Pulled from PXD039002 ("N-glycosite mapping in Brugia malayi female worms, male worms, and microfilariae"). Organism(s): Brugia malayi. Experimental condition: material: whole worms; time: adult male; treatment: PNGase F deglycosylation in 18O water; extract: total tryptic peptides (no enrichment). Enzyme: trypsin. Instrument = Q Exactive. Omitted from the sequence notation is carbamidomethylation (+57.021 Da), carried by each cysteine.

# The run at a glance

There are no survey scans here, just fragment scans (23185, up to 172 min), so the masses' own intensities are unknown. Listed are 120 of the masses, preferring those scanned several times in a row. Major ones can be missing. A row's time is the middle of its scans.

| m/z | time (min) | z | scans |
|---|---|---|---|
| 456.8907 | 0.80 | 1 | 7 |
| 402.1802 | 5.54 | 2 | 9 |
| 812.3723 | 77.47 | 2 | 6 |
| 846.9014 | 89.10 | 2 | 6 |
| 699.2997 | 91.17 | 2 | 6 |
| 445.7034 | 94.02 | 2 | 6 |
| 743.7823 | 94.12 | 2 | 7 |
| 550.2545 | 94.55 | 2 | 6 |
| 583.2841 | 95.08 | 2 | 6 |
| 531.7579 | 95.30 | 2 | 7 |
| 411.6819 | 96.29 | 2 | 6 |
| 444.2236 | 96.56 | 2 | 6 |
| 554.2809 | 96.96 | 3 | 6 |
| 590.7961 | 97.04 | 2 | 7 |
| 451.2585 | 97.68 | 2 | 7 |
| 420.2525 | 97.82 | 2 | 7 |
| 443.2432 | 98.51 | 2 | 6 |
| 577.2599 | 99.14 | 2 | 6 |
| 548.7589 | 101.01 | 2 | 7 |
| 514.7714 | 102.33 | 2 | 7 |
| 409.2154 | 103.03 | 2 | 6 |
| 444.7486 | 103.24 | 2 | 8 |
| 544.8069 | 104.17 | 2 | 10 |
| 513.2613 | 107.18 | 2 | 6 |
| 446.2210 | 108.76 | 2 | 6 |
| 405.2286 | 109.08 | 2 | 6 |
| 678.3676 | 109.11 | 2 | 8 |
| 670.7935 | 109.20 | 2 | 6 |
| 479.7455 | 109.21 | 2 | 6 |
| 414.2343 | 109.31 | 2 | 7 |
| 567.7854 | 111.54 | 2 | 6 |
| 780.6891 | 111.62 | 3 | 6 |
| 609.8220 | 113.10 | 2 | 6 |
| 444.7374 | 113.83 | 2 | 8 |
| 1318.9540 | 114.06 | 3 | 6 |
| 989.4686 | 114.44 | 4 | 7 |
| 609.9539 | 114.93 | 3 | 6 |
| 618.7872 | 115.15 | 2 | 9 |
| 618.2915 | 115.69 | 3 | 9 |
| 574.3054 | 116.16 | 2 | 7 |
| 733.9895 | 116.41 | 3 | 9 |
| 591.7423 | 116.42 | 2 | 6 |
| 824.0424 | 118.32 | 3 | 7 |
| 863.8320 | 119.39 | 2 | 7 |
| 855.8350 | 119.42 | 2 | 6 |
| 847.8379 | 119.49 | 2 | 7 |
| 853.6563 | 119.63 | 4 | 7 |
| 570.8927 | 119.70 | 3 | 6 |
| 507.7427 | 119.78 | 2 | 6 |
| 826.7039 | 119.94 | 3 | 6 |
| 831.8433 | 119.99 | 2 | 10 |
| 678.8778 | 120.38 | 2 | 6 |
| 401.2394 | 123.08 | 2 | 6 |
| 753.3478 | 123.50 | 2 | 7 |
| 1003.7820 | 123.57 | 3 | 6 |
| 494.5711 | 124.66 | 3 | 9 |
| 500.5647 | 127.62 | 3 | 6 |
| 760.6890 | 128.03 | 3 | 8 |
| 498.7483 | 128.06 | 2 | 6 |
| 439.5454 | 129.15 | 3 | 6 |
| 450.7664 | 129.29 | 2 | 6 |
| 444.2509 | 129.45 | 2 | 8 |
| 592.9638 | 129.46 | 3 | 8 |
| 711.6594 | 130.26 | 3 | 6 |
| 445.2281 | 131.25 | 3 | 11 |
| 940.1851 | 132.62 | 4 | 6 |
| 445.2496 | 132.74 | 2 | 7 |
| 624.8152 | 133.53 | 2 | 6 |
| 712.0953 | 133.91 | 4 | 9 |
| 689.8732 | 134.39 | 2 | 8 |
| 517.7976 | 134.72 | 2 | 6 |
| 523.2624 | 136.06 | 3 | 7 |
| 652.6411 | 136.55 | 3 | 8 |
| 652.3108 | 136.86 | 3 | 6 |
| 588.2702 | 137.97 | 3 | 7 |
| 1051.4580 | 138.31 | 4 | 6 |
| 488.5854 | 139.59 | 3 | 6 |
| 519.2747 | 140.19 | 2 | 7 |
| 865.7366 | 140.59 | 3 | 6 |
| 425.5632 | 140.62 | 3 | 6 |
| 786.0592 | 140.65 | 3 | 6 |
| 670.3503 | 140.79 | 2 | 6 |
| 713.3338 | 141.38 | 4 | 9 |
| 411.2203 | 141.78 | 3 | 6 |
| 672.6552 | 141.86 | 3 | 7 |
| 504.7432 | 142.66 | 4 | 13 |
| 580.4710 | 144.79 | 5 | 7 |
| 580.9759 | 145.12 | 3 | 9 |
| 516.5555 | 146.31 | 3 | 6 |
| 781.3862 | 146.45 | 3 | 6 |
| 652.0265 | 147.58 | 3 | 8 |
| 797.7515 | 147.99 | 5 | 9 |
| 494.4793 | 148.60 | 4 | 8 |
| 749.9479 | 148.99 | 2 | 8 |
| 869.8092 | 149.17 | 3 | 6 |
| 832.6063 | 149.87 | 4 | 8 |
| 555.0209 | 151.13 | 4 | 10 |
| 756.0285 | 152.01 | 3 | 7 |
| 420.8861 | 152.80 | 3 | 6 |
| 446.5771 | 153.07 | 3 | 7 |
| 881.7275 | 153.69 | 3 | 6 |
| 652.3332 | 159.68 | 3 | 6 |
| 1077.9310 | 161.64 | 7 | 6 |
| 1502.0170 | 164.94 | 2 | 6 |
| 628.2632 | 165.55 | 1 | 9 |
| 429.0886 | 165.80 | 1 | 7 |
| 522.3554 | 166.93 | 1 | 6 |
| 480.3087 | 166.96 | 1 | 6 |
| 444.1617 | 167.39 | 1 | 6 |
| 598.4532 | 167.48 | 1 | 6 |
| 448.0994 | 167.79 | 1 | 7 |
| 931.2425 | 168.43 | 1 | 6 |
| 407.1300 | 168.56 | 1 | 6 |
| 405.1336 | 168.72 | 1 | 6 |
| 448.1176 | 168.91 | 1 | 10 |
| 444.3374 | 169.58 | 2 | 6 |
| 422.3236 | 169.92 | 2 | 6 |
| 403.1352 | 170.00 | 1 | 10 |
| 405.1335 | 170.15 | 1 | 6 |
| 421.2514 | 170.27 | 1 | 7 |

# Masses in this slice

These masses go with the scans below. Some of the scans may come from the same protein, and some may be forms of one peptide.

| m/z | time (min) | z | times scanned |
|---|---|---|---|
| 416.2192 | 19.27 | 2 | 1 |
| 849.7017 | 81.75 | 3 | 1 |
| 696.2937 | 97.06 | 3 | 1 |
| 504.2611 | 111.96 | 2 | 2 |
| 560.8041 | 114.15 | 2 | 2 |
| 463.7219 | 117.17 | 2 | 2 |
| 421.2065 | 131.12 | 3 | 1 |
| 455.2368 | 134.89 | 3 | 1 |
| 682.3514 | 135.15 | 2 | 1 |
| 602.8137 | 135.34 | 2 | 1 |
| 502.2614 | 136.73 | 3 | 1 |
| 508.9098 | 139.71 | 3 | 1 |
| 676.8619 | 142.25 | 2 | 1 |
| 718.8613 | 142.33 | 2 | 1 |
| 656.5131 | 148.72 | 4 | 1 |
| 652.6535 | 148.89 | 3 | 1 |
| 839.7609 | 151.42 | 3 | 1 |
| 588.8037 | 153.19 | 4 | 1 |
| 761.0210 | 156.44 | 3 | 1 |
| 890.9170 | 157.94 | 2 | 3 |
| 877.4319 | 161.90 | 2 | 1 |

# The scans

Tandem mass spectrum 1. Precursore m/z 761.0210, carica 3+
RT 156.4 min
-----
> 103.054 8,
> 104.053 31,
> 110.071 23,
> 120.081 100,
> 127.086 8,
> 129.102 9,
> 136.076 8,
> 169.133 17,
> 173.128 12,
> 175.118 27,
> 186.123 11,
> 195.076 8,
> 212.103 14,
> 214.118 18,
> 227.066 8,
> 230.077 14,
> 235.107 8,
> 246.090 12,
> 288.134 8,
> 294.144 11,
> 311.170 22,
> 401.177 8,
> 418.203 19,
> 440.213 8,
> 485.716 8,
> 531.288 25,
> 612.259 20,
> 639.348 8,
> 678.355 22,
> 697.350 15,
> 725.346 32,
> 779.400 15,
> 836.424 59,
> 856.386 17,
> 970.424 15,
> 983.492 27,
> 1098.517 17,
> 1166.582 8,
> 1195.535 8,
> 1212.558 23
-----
Candidate: NPVEDGIMNVNDFGTFLNER
Probability correct: 99%
From: Large ribosomal subunit protein eL22 (bma-rpl-22.1, A0A0K0J5W1)
Matched peaks: immonium M = 104.053; immonium F = 120.081; y_1 = 175.118; internal NV-CO = 186.123; b_2-NH3 = 195.076; b_2 = 212.103; internal NV = 214.118; internal ND = 230.077; internal MN = 246.090; b_3-NH3 = 294.144; b_3 = 311.170; y_3-NH3 = 401.177; y_3 = 418.203; b_4 = 440.213; y_4 = 531.288; b_6 = 612.259; y_5 = 678.355; a_7 = 697.350; b_7 = 725.346; y_6 = 779.400; y_7 = 836.424; b_8 = 856.386; b_9 = 970.424; y_8 = 983.492; y_9 = 1098.517; y_10-NH3 = 1195.535; y_10 = 1212.558

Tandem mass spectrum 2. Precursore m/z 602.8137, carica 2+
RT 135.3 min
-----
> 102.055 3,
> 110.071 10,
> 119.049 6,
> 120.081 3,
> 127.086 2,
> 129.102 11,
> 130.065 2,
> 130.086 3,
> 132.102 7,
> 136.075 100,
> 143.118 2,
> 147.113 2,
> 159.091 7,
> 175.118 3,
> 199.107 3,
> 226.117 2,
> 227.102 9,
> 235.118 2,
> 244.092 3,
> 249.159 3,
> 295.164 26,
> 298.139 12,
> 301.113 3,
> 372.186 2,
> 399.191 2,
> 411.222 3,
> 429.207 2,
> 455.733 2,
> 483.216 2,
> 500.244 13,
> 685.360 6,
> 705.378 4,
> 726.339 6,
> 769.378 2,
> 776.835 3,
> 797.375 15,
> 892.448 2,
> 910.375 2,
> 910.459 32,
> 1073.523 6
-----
Candidate: KNEGAPEALYL
Probability correct: 99%
From: AAA+ ATPase domain-containing protein (bma-rpt-2, A0A0K0JBG4)
Matched peaks: immonium E = 102.055; y_1 = 132.102; immonium Y = 136.075; internal PE-CO = 199.107; b_2-NH3 = 226.117; internal PE = 227.102; internal NE = 244.092; y_2 = 295.164; internal APE = 298.139; internal NEG = 301.113; b_3 = 372.186; b_8^2 = 399.191; internal PEAL = 411.222; b_4 = 429.207; b_9^2 = 455.733; b_5-NH3 = 483.216; b_5 = 500.244; y_6 = 705.378; b_7 = 726.339; a_8 = 769.378; b_8 = 797.375; b_9-H2O = 892.448; b_9 = 910.459; b_10 = 1073.523

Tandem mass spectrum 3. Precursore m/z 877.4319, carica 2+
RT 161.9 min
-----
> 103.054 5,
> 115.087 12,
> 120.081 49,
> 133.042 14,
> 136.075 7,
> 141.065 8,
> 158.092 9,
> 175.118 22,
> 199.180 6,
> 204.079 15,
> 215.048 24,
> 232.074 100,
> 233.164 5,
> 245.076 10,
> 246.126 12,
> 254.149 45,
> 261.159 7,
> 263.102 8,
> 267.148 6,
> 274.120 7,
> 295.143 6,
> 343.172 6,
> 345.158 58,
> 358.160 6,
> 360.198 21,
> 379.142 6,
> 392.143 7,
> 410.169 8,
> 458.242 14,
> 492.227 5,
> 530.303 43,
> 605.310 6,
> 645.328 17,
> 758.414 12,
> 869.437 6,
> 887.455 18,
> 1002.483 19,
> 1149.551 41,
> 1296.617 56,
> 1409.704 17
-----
Candidate: ACLIFFDEIDAVGGAR
Probability correct: 99%
From: 26S proteasome regulatory subunit 7 (bma-rpt-1, A0A1U7F1I5)
Matched peaks: immonium F = 120.081; immonium C(cam) = 133.042; y_1-NH3 = 158.092; y_1 = 175.118; a_2 = 204.079; b_2 = 232.074; internal IF-CO = 233.164; internal DE = 245.076; internal CL-CO = 246.126; internal IF = 261.159; internal FD = 263.102; internal FF-CO = 267.148; internal CL = 274.120; internal FF = 295.143; y_4-NH3 = 343.172; b_3 = 345.158; internal DEI = 358.160; y_4 = 360.198; internal FDE = 392.143; internal FFD = 410.169; b_4 = 458.242; y_6 = 530.303; b_5 = 605.310; y_7 = 645.328; y_8 = 758.414; y_9-H2O = 869.437; y_9 = 887.455; y_10 = 1002.483; y_11 = 1149.551; y_12 = 1296.617; y_13 = 1409.704

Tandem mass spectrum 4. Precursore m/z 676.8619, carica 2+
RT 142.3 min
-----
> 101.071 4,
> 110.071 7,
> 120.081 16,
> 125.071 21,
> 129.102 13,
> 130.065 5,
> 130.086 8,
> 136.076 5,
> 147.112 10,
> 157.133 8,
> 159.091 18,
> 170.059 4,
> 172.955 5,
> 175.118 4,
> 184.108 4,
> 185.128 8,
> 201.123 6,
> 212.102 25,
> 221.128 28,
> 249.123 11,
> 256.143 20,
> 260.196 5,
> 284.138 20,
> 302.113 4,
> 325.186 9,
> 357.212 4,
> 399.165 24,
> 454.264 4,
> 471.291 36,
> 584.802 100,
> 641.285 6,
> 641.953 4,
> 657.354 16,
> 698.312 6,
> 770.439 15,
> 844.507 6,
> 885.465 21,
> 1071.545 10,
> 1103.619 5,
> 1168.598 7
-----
Candidate: LAPWDIGEPNLK
Probability correct: 99%
From: C-type lectin domain-containing protein (Bm8663, A0A4E9F0Q6)
Matched peaks: y_1-H2O = 129.102; y_1-NH3 = 130.086; y_1 = 147.112; a_2 = 157.133; immonium W = 159.091; internal PN-CO = 184.108; b_2 = 185.128; internal PN = 212.102; internal PW-CO = 256.143; y_2 = 260.196; internal PW = 284.138; internal WD = 302.113; internal PNL = 325.186; y_3-NH3 = 357.212; internal PWD = 399.165; y_4-NH3 = 454.264; y_4 = 471.291; y_10^2 = 584.802; y_6 = 657.354; internal PWDIGE = 698.312; y_7 = 770.439; y_8 = 885.465; y_9 = 1071.545; y_10 = 1168.598

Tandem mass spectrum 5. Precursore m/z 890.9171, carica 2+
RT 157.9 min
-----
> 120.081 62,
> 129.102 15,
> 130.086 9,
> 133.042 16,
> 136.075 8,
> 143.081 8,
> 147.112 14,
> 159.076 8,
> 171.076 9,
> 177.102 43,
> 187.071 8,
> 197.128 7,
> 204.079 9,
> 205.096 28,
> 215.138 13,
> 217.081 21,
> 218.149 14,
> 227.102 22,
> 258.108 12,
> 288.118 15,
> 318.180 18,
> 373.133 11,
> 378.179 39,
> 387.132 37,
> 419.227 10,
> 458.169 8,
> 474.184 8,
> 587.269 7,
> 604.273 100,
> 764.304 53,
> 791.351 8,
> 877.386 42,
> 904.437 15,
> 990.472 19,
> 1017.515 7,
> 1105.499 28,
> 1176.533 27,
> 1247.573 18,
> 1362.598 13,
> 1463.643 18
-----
Candidate: GFITDAADILCPECAK
Probability correct: 99%
From: BMA-LIM-9, isoform a (bma-lim-9, A0A0I9R3A0)
Matched peaks: immonium F = 120.081; y_1-H2O = 129.102; y_1-NH3 = 130.086; immonium C(cam) = 133.042; internal AA = 143.081; y_1 = 147.112; internal DA-CO = 159.076; a_2 = 177.102; internal DA = 187.071; internal IT-H2O = 197.128; b_2 = 205.096; internal IT = 215.138; internal TD = 217.081; y_2 = 218.149; internal PE = 227.102; internal DAA = 258.108; internal TDA = 288.118; b_3 = 318.180; internal DAAD = 373.133; y_3 = 378.179; internal CPE = 387.132; b_4 = 419.227; internal PECA = 458.169; y_5 = 604.273; y_6 = 764.304; b_8 = 791.351; y_7 = 877.386; b_9 = 904.437; y_8 = 990.472; b_10 = 1017.515; y_9 = 1105.499; y_10 = 1176.533; y_11 = 1247.573; y_12 = 1362.598; y_13 = 1463.643

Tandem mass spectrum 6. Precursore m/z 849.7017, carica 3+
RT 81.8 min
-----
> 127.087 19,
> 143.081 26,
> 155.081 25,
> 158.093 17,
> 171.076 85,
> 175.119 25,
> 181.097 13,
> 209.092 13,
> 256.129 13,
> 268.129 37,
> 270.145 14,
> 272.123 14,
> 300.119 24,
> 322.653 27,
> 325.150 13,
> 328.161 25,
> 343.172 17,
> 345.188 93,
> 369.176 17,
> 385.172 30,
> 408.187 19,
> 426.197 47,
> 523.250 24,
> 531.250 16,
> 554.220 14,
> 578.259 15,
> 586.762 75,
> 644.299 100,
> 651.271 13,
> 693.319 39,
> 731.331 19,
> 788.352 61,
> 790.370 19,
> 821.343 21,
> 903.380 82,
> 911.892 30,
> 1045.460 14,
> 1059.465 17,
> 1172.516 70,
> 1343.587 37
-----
Candidate: unknown

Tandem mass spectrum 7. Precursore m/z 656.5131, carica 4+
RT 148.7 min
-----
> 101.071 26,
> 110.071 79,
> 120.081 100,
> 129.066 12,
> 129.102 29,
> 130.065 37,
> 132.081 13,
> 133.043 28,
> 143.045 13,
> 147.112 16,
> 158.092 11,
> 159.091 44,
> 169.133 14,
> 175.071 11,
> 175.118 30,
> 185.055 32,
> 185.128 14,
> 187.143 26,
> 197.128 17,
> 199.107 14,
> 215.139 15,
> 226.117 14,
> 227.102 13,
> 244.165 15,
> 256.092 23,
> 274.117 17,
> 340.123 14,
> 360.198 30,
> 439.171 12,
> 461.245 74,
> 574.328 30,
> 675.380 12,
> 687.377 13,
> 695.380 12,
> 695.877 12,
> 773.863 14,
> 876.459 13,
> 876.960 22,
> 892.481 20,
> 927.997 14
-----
Candidate: DWHSDHFCCWQCDNTLTGQR
Probability correct: 90%
From: BMA-LIM-9, isoform a (bma-lim-9, A0A0I9R3A0)
Matched peaks: immonium Q = 101.071; immonium H = 110.071; immonium F = 120.081; immonium C(cam) = 133.043; y_1-NH3 = 158.092; immonium W = 159.091; y_1 = 175.118; internal TL-CO = 187.143; internal TL-H2O = 197.128; internal TL = 215.139; a_2 = 274.117; internal HSD = 340.123; y_3 = 360.198; b_3 = 439.171; y_4 = 461.245; y_5 = 574.328; y_6 = 675.380

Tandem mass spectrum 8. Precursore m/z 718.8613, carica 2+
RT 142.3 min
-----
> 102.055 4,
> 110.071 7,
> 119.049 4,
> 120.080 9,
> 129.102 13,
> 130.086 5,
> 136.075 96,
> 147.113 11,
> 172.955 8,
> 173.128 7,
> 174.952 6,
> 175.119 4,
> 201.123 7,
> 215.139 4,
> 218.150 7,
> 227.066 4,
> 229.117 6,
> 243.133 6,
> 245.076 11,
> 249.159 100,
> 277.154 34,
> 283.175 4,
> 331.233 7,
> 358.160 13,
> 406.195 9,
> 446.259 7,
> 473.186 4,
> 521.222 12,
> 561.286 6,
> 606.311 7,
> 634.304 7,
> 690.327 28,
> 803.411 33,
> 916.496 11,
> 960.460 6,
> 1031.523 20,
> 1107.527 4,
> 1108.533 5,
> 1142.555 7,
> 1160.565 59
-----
Candidate: YIEDLIEDDLAK
Probability correct: 99%
From: Bm7165 (Bm7165, A0A0I9R3E3)
Matched peaks: immonium E = 102.055; y_1-H2O = 129.102; y_1-NH3 = 130.086; immonium Y = 136.075; y_1 = 147.113; y_2-NH3 = 201.123; internal IE-CO = 215.139; y_2 = 218.150; internal ED-H2O = 227.066; internal DL = 229.117; internal IE = 243.133; internal ED = 245.076; a_2 = 249.159; b_2 = 277.154; y_3 = 331.233; internal IED = 358.160; b_3 = 406.195; y_4 = 446.259; internal IEDD = 473.186; b_4 = 521.222; y_5 = 561.286; a_5 = 606.311; b_5 = 634.304; y_6 = 690.327; y_7 = 803.411; y_8 = 916.496; y_9 = 1031.523; y_10-H2O = 1142.555; y_10 = 1160.565

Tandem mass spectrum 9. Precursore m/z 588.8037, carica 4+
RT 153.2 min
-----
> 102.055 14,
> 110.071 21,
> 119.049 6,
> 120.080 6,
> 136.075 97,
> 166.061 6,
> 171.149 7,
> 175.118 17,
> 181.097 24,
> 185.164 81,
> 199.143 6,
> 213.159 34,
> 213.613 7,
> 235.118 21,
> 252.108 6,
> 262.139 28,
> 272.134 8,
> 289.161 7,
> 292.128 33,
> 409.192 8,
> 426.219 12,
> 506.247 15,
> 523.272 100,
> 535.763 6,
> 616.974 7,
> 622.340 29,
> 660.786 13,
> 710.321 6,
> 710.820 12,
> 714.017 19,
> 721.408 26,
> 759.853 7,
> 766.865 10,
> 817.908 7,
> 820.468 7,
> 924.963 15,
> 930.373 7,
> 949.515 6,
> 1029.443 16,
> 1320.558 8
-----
Candidate: LVYQVDDRDGIEEVVVPHNR
Probability correct: 99%
From: BMA-LGC-34, isoform a (Bma-lgc-34, A0A1P6C6I1)
Matched peaks: immonium E = 102.055; immonium H = 110.071; immonium Y = 136.075; internal VV-CO = 171.149; y_1 = 175.118; a_2 = 185.164; internal VV = 199.143; b_2 = 213.159; y_3^2 = 213.613; internal PH = 235.118; internal HN = 252.108; y_4^2 = 262.139; y_2-NH3 = 272.134; y_2 = 289.161; internal YQ = 292.128; y_3-NH3 = 409.192; y_3 = 426.219; y_4-NH3 = 506.247; y_4 = 523.272; y_18^4 = 535.763; y_16^3 = 616.974; y_5 = 622.340; y_18^3 = 714.017; y_6 = 721.408; b_13^2 = 766.865; y_14^2 = 817.908; y_7 = 820.468; y_16^2 = 924.963; y_8 = 949.515

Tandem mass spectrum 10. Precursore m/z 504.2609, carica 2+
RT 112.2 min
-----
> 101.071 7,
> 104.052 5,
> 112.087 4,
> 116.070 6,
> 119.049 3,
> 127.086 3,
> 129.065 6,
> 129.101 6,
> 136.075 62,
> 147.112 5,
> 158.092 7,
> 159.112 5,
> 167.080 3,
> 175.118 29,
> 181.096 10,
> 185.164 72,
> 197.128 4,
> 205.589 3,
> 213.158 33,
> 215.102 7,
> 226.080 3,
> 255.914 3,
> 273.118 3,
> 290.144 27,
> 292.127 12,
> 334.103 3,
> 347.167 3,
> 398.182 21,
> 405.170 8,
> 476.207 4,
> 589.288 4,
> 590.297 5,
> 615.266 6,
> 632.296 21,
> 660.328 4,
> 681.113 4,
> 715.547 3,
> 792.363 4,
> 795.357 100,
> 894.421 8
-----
Candidate: LVYQVDDR
Probability correct: 99%
From: BMA-LGC-34, isoform a (Bma-lgc-34, A0A1P6C6I1)
Matched peaks: immonium Q = 101.071; immonium R-NH3 = 112.087; immonium Y = 136.075; y_1-NH3 = 158.092; y_1 = 175.118; a_2 = 185.164; b_2 = 213.158; internal VD = 215.102; y_2-NH3 = 273.118; y_2 = 290.144; internal YQ = 292.127; y_6^2 = 398.182; y_3 = 405.170; y_5-NH3 = 615.266; y_5 = 632.296; y_6 = 795.357; y_7 = 894.421

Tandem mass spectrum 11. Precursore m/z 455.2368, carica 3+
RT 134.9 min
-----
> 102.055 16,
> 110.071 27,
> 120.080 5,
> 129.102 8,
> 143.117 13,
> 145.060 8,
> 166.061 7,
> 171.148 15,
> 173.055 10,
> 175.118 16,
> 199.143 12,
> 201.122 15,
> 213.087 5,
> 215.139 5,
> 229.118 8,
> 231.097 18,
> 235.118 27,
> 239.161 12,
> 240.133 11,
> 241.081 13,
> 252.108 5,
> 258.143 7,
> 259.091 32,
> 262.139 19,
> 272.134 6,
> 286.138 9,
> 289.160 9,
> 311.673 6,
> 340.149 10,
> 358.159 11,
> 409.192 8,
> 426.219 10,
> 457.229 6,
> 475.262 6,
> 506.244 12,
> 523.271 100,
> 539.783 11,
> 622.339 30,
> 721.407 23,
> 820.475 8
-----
Relative to scan 9, the neutral mass is about 988.50 Da lighter. The peaks in common include that scan's y_1, y_2, y_3, y_4, y_4^2, y_5, y_6 and y_7.
Candidate: DGIEEVVVPHNR
Probability correct: 99%
From: BMA-LGC-34, isoform a (Bma-lgc-34, A0A1P6C6I1)
Matched peaks: immonium E = 102.055; immonium H = 110.071; a_2 = 145.060; internal VV-CO = 171.148; b_2 = 173.055; y_1 = 175.118; internal VV = 199.143; internal EV-CO = 201.122; internal EV = 229.118; internal EE-CO = 231.097; internal PH = 235.118; internal EE-H2O = 241.081; internal HN = 252.108; a_3 = 258.143; internal EE = 259.091; y_4^2 = 262.139; y_2-NH3 = 272.134; b_3 = 286.138; y_2 = 289.160; y_5^2 = 311.673; internal EEV-H2O = 340.149; internal EEV = 358.159; y_3-NH3 = 409.192; y_3 = 426.219; internal EEVV = 457.229; y_8^2 = 475.262; y_4-NH3 = 506.244; y_4 = 523.271; y_9^2 = 539.783; y_5 = 622.339; y_6 = 721.407; y_7 = 820.475

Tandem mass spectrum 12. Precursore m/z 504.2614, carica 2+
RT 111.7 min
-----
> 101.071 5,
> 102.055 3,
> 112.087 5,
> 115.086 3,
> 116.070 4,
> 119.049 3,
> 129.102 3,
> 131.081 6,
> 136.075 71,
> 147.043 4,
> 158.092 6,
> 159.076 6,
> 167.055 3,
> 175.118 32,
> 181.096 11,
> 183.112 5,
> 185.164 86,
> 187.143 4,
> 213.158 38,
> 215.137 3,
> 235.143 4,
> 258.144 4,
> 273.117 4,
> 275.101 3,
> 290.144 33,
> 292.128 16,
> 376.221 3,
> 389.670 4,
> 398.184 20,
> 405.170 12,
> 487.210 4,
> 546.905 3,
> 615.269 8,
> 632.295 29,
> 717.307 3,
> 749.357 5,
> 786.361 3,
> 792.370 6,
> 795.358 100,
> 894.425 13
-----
The same precursor as scan 10. Recurring here: scan 10's b_2, y_1, y_2, y_3, y_5, y_6, y_6^2 and y_7.
Candidate: LVYQVDDR
Probability correct: 99%
From: BMA-LGC-34, isoform a (Bma-lgc-34, A0A1P6C6I1)
Matched peaks: immonium Q = 101.071; immonium R-NH3 = 112.087; immonium Y = 136.075; y_1-NH3 = 158.092; y_1 = 175.118; a_2 = 185.164; b_2 = 213.158; y_2-NH3 = 273.117; y_2 = 290.144; internal YQ = 292.128; b_3 = 376.221; y_6-NH3^2 = 389.670; y_6^2 = 398.184; y_3 = 405.170; y_4-NH3 = 487.210; y_5-NH3 = 615.269; y_5 = 632.295; y_6 = 795.358; y_7 = 894.425

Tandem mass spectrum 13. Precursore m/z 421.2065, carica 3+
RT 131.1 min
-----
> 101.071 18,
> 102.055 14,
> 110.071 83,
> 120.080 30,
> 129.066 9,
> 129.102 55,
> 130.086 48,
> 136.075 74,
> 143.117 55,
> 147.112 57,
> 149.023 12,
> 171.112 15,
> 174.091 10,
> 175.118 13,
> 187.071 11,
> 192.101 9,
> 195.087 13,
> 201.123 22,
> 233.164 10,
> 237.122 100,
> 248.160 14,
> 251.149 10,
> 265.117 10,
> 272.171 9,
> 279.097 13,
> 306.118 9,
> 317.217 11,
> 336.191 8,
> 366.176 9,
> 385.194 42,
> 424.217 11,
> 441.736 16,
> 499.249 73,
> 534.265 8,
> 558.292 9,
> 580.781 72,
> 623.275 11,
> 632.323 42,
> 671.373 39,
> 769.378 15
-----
Candidate: TYDLHGEEGLK
Probability correct: 99%
From: DnaJ homolog dnj-20 (Bma-dnj-20, A0A4E9F807)
Matched peaks: immonium E = 102.055; immonium H = 110.071; y_1-H2O = 129.102; y_1-NH3 = 130.086; immonium Y = 136.075; internal GL-CO = 143.117; y_1 = 147.112; internal GL = 171.112; internal GE = 187.071; internal HG = 195.087; a_2 = 237.122; internal LH = 251.149; b_2 = 265.117; internal YD = 279.097; y_3 = 317.217; internal DLH = 366.176; y_7^2 = 385.194; y_8^2 = 441.736; y_9^2 = 499.249; y_10^2 = 580.781; y_6 = 632.323; y_7 = 769.378

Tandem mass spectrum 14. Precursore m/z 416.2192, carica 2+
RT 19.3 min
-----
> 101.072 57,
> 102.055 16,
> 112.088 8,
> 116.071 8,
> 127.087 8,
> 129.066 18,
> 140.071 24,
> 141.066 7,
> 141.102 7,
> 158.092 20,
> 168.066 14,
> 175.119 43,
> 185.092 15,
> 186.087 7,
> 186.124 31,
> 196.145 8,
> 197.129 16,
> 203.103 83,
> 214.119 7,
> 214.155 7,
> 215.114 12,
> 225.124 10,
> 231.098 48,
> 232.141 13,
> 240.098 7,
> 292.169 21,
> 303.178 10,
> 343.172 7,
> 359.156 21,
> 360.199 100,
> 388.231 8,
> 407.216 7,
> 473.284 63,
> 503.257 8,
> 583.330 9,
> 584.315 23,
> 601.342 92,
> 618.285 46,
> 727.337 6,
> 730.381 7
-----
Candidate: TEQLGAGR
Probability correct: 99%
From: DnaJ homolog dnj-20 (Bma-dnj-20, A0A4E9F807)
Matched peaks: immonium Q = 101.072; immonium E = 102.055; immonium R-NH3 = 112.088; internal GA = 129.066; y_1-NH3 = 158.092; y_1 = 175.119; internal GAG = 186.087; a_2 = 203.103; y_2-NH3 = 215.114; b_2 = 231.098; y_2 = 232.141; y_3 = 303.178; y_4-NH3 = 343.172; b_3 = 359.156; y_4 = 360.199; prec-H2O^2 = 407.216; y_5 = 473.284; y_6-NH3 = 584.315; y_6 = 601.342; y_7 = 730.381

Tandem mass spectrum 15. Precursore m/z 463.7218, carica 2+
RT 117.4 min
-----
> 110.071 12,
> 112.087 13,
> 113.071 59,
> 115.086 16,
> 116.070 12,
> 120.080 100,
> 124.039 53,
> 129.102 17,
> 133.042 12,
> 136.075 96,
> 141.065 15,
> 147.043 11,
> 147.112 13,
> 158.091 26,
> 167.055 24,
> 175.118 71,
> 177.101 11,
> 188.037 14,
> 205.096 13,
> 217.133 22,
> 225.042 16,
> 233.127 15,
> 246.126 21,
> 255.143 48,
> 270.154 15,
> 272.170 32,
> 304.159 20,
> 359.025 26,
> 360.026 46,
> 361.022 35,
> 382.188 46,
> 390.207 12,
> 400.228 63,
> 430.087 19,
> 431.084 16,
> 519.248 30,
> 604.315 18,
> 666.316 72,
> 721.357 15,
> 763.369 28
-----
Candidate: YPFENTR
Probability correct: 99%
From: BMA-LGC-34, isoform a (Bma-lgc-34, A0A1P6C6I1)
Matched peaks: immonium R-NH3 = 112.087; immonium F = 120.080; immonium Y = 136.075; y_1-NH3 = 158.091; y_1 = 175.118; a_2 = 233.127; y_6^2 = 382.188; y_3 = 390.207; y_4 = 519.248; y_5 = 666.316; y_6 = 763.369

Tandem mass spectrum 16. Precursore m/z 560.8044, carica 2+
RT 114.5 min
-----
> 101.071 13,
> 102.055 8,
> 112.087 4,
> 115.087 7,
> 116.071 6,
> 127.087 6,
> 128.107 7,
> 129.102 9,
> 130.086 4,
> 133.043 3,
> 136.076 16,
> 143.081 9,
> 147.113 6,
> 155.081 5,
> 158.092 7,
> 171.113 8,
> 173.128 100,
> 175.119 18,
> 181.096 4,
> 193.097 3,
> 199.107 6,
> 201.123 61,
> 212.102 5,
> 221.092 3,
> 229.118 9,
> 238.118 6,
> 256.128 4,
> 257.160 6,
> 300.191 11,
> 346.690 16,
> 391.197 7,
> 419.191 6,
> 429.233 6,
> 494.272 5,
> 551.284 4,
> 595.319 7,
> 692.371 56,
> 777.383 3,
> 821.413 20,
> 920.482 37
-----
Candidate: TVVEPTGYVR
Probability correct: 99%
From: BMA-LGC-34, isoform a (Bma-lgc-34, A0A1P6C6I1)
Matched peaks: immonium E = 102.055; immonium R-NH3 = 112.087; immonium Y = 136.076; y_1-NH3 = 158.092; internal PT-CO = 171.113; a_2 = 173.128; y_1 = 175.119; internal PT-H2O = 181.096; internal GY-CO = 193.097; internal PT = 199.107; b_2 = 201.123; internal GY = 221.092; internal VE = 229.118; internal PTG-H2O = 238.118; internal PTG = 256.128; y_2-NH3 = 257.160; b_3 = 300.191; y_6^2 = 346.690; internal PTGY = 419.191; b_4 = 429.233; y_4 = 494.272; y_5 = 595.319; y_6 = 692.371; y_7 = 821.413; y_8 = 920.482

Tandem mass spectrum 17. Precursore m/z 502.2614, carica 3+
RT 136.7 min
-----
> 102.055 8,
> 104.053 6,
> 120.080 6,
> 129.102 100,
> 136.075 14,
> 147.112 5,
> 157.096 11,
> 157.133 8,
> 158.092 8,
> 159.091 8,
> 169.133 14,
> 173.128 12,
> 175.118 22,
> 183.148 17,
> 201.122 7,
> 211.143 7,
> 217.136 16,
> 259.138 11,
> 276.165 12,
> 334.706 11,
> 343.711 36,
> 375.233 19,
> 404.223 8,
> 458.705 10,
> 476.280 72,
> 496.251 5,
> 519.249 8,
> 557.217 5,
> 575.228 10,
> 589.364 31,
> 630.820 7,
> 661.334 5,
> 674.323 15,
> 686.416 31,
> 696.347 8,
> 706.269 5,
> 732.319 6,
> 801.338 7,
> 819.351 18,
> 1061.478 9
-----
Candidate: IMKDDESPLTVTR
Probability correct: 99%
From: BMA-LGC-34, isoform a (Bma-lgc-34, A0A1P6C6I1)
Matched peaks: immonium E = 102.055; immonium M = 104.053; y_1-NH3 = 158.092; internal TV-CO = 173.128; y_1 = 175.118; internal PL-CO = 183.148; internal TV = 201.122; internal PL = 211.143; a_2 = 217.136; y_2-NH3 = 259.138; y_2 = 276.165; y_6-H2O^2 = 334.706; y_6^2 = 343.711; y_3 = 375.233; b_8^2 = 458.705; y_4 = 476.280; prec-H2O^3 = 496.251; y_5 = 589.364; y_11^2 = 630.820; y_6 = 686.416; y_12^2 = 696.347; b_6 = 732.319; b_7-H2O = 801.338; b_7 = 819.351

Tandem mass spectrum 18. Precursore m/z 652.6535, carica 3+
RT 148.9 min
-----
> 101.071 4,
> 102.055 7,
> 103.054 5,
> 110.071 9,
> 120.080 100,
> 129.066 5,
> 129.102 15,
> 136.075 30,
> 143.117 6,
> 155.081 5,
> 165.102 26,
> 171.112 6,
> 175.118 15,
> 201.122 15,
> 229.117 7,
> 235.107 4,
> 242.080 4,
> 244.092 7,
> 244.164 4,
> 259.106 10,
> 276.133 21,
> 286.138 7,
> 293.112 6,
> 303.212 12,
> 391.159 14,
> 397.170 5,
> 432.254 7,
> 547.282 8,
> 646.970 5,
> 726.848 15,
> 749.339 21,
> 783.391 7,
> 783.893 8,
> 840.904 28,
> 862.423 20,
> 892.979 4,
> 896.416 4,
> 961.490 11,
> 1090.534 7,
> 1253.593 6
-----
Candidate: FQDIGAAYEVLSDDEKR
Probability correct: 90%
From: DnaJ homolog dnj-20 (Bma-dnj-20, A0A4E9F807)
Matched peaks: immonium Q = 101.071; immonium E = 102.055; immonium F = 120.080; internal GA = 129.066; immonium Y = 136.075; internal IG-CO = 143.117; internal IG = 171.112; y_1 = 175.118; internal LS = 201.122; internal DI = 229.117; internal AY = 235.107; internal QD = 244.092; b_2-NH3 = 259.106; b_2 = 276.133; internal DIG = 286.138; internal YE = 293.112; y_2 = 303.212; b_3 = 391.159; y_3 = 432.254; y_4 = 547.282; prec-NH3^3 = 646.970; y_13^2 = 726.848; y_6 = 749.339; y_14^2 = 783.391; y_14^2 iso1 = 783.893; y_15^2 = 840.904; y_7 = 862.423; y_16-NH3^2 = 896.416; y_8 = 961.490; y_9 = 1090.534; y_10 = 1253.593

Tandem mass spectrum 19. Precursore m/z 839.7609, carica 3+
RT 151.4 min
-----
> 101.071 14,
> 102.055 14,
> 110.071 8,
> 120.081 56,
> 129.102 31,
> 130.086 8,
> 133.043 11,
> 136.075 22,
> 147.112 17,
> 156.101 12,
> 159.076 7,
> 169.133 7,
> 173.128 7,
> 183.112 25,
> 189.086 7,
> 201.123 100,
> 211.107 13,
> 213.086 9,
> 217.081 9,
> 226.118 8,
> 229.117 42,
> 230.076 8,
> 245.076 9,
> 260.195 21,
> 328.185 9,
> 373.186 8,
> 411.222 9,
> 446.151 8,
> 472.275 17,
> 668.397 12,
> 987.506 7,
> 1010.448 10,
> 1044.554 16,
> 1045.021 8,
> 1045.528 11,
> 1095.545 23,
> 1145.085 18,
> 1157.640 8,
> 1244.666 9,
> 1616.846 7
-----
Candidate: EVVTDNDKPFQSLDENDIVVLK
Probability correct: 90%
From: 26S proteasome regulatory subunit 7 (bma-rpt-1, A0A1U7F1I5)
Matched peaks: immonium Q = 101.071; a_1 = 102.055; immonium F = 120.081; y_1-H2O = 129.102; y_1-NH3 = 130.086; y_1 = 147.112; internal TD-CO = 189.086; a_2 = 201.123; b_2-H2O = 211.107; internal TD = 217.081; b_2 = 229.117; internal DN = 230.076; internal DE = 245.076; y_2 = 260.195; b_3 = 328.185; internal PFQ = 373.186; b_4-H2O = 411.222; internal TDND = 446.151; y_17^2 = 987.506; y_9 = 1044.554; y_18^2 = 1045.021; y_18^2 iso1 = 1045.528; y_19^2 = 1095.545; y_20^2 = 1145.085; y_10 = 1157.640; y_11 = 1244.666; y_14 = 1616.846

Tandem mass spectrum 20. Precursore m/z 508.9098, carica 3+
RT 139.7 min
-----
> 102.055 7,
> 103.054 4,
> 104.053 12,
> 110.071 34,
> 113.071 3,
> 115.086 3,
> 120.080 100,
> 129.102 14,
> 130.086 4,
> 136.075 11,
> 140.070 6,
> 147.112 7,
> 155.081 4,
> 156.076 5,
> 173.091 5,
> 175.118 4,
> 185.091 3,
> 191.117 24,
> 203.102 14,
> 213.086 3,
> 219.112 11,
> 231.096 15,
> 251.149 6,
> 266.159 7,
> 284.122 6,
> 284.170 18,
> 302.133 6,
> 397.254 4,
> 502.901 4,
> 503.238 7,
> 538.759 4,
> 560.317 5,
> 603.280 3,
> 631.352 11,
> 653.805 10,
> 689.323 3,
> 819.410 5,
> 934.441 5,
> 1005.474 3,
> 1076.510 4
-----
Candidate: FATEAADGMAYLHK
Probability correct: 99%
From: Tyrosine-protein kinase (Bm7020, A0A1I9GCW0)
Matched peaks: immonium E = 102.055; immonium M = 104.053; immonium H = 110.071; immonium F = 120.080; y_1-H2O = 129.102; y_1-NH3 = 130.086; immonium Y = 136.075; y_1 = 147.112; internal AT-H2O = 155.081; internal AT = 173.091; a_2 = 191.117; internal TE-CO = 203.102; internal TE-H2O = 213.086; b_2 = 219.112; internal TE = 231.096; internal LH = 251.149; y_2-H2O = 266.159; internal ATE-H2O = 284.122; y_2 = 284.170; internal ATE = 302.133; y_3 = 397.254; prec-H2O^3 = 502.901; y_9^2 = 503.238; y_10^2 = 538.759; y_4 = 560.317; y_11^2 = 603.280; y_5 = 631.352; y_12^2 = 653.805; y_13^2 = 689.323; y_7 = 819.410; y_8 = 934.441; y_9 = 1005.474; y_10 = 1076.510

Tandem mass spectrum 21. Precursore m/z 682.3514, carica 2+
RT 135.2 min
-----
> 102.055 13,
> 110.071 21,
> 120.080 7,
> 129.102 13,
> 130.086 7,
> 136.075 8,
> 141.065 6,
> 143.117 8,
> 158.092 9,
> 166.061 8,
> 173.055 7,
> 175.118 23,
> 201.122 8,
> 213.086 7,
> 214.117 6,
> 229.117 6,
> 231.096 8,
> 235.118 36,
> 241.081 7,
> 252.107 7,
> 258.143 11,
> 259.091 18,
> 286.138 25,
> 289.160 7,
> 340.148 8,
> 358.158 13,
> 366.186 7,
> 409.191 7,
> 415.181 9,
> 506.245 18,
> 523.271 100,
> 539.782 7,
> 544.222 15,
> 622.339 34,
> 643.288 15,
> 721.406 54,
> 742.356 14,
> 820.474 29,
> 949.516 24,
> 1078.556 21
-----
Same neutral mass as scan 11, in a different charge state and at about the same time. The peaks in common include scan 11's b_3, y_1, y_2, y_4, y_5, y_6, y_7 and y_9^2.
Candidate: DGIEEVVVPHNR
Probability correct: 99%
From: BMA-LGC-34, isoform a (Bma-lgc-34, A0A1P6C6I1)
Matched peaks: immonium E = 102.055; immonium H = 110.071; y_1-NH3 = 158.092; b_2 = 173.055; y_1 = 175.118; internal EV-CO = 201.122; internal EV = 229.117; internal EE-CO = 231.096; internal PH = 235.118; internal EE-H2O = 241.081; internal HN = 252.107; a_3 = 258.143; internal EE = 259.091; b_3 = 286.138; y_2 = 289.160; internal EEV-H2O = 340.148; internal EEV = 358.158; y_3-NH3 = 409.191; b_4 = 415.181; y_4-NH3 = 506.245; y_4 = 523.271; y_9^2 = 539.782; b_5 = 544.222; y_5 = 622.339; b_6 = 643.288; y_6 = 721.406; b_7 = 742.356; y_7 = 820.474; y_8 = 949.516; y_9 = 1078.556

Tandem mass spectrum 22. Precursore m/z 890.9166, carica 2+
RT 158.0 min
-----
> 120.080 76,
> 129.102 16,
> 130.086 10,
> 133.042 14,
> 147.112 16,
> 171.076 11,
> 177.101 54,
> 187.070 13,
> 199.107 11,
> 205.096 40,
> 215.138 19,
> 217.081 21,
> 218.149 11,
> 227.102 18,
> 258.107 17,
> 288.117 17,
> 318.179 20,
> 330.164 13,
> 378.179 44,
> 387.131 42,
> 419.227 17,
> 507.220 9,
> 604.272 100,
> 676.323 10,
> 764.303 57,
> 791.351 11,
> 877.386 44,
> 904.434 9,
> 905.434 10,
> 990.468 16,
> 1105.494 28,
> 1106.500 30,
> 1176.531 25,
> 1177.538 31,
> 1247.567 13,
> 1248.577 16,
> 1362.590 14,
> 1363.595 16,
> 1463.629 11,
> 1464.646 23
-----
Same precursor as scan 5 and at about the same time. Recurring here: scan 5's y_6, y_7, y_8, y_9, y_10, y_11, y_12 and y_13.
Candidate: GFITDAADILCPECAK
Probability correct: 99%
From: BMA-LIM-9, isoform a (bma-lim-9, A0A0I9R3A0)
Matched peaks: immonium F = 120.080; y_1-H2O = 129.102; y_1-NH3 = 130.086; immonium C(cam) = 133.042; y_1 = 147.112; a_2 = 177.101; internal DA = 187.070; internal PE-CO = 199.107; b_2 = 205.096; internal IT = 215.138; internal TD = 217.081; y_2 = 218.149; internal PE = 227.102; internal DAA = 258.107; internal TDA = 288.117; b_3 = 318.179; internal ITD = 330.164; y_3 = 378.179; internal CPE = 387.131; b_4 = 419.227; y_4 = 507.220; y_5 = 604.272; b_7 = 676.323; y_6 = 764.303; b_8 = 791.351; y_7 = 877.386; b_9 = 904.434; b_9 iso1 = 905.434; y_8 = 990.468; y_9 = 1105.494; y_9 iso1 = 1106.500; y_10 = 1176.531; b_11 = 1177.538; y_11 = 1247.567; y_11 iso1 = 1248.577; y_12 = 1362.590; y_12 iso1 = 1363.595; y_13 = 1463.629

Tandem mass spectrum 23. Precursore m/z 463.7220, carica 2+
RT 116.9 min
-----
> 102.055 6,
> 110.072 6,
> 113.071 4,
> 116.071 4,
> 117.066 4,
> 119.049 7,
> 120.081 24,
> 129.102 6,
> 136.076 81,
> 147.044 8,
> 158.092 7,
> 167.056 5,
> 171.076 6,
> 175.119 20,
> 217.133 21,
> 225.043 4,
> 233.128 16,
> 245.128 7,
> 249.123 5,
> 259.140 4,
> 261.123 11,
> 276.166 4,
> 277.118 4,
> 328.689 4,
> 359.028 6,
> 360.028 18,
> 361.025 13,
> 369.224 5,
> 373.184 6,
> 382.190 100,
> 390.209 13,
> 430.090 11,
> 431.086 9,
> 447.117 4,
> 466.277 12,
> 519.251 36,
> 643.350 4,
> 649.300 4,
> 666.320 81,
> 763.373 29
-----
Same precursor as scan 15. Recurring here: that scan's y_1, y_3, y_4, y_5, y_6 and y_6^2.
Candidate: YPFENTR
Probability correct: 99%
From: BMA-LGC-34, isoform a (Bma-lgc-34, A0A1P6C6I1)
Matched peaks: immonium E = 102.055; immonium F = 120.081; immonium Y = 136.076; y_1-NH3 = 158.092; y_1 = 175.119; internal PF-CO = 217.133; a_2 = 233.128; internal PF = 245.128; internal FE-CO = 249.123; y_2-NH3 = 259.140; b_2 = 261.123; y_2 = 276.166; internal FE = 277.118; y_3-NH3 = 373.184; y_6^2 = 382.190; y_3 = 390.209; y_4 = 519.251; y_5-NH3 = 649.300; y_5 = 666.320; y_6 = 763.373

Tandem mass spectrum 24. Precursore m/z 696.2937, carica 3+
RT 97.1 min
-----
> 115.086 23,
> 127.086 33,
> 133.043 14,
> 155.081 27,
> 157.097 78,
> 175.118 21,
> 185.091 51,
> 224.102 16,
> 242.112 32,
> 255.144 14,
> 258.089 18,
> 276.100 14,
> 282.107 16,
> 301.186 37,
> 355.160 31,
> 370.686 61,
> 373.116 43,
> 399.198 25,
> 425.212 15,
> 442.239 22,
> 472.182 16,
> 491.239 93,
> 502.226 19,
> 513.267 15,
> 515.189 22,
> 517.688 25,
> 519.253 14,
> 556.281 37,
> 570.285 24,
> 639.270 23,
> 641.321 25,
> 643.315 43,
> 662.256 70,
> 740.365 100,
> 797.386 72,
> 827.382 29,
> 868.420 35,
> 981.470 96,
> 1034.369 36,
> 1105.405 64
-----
Candidate: no confident match

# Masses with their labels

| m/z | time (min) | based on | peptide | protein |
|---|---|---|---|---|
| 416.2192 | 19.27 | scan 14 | TEQLGAGR | Bma-dnj-20 |
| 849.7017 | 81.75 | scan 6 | unknown | - |
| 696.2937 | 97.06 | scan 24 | unknown | - |
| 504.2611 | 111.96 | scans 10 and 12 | LVYQVDDR | Bma-lgc-34 |
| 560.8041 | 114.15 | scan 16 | TVVEPTGYVR | Bma-lgc-34 |
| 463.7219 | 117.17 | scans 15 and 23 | YPFENTR | Bma-lgc-34 |
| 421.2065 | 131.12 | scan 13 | TYDLHGEEGLK | Bma-dnj-20 |
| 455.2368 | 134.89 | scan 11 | DGIEEVVVPHNR | Bma-lgc-34 |
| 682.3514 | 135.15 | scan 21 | DGIEEVVVPHNR | Bma-lgc-34 |
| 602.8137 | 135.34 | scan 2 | KNEGAPEALYL | bma-rpt-2 |
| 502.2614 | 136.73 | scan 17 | IMKDDESPLTVTR | Bma-lgc-34 |
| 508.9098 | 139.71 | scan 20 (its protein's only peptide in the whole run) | FATEAADGMAYLHK | Tyrosine-protein kinase (A0A1I9GCW0) (rests on one peptide) |
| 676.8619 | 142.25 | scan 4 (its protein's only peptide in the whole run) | LAPWDIGEPNLK | C-type lectin domain-containing protein (A0A4E9F0Q6) (rests on one peptide) |
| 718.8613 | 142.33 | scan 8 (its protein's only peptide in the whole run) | YIEDLIEDDLAK | Bm7165 (A0A0I9R3E3) (rests on one peptide) |
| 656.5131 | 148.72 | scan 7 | DWHSDHFCCWQCDNTLTGQR | bma-lim-9 |
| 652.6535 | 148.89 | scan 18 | FQDIGAAYEVLSDDEKR | Bma-dnj-20 |
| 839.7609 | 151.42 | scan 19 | EVVTDNDKPFQSLDENDIVVLK | bma-rpt-1 |
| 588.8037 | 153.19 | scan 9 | LVYQVDDRDGIEEVVVPHNR | Bma-lgc-34 |
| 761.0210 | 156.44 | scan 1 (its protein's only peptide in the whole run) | NPVEDGIMNVNDFGTFLNER | bma-rpl-22.1 (rests on one peptide) |
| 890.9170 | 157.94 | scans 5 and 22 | GFITDAADILCPECAK | bma-lim-9 |
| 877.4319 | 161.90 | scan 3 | ACLIFFDEIDAVGGAR | bma-rpt-1 |

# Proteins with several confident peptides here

- Scans 3 and 19: 2 peptides of 26S proteasome regulatory subunit 7 (bma-rpt-1, A0A1U7F1I5). These scans cover residues 15-36 and 271-286 of its 435 residues.
- Scans 5, 7 and 22: 2 peptides of BMA-LIM-9, isoform a (bma-lim-9, A0A0I9R3A0). These scans cover residues 451-470 and 714-729 of its 737 residues.
- Scans 9, 10, 11, 12, 15, 16, 17, 21 and 23: 6 peptides of BMA-LGC-34, isoform a (Bma-lgc-34, A0A1P6C6I1). These scans cover residues 102-121, 144-153, 170-176 and 349-361 of its 406 residues.
- Scans 13, 14 and 18: 3 peptides of DnaJ homolog dnj-20 (Bma-dnj-20, A0A4E9F807). These scans cover residues 66-82, 84-94 and 174-181 of its 356 residues.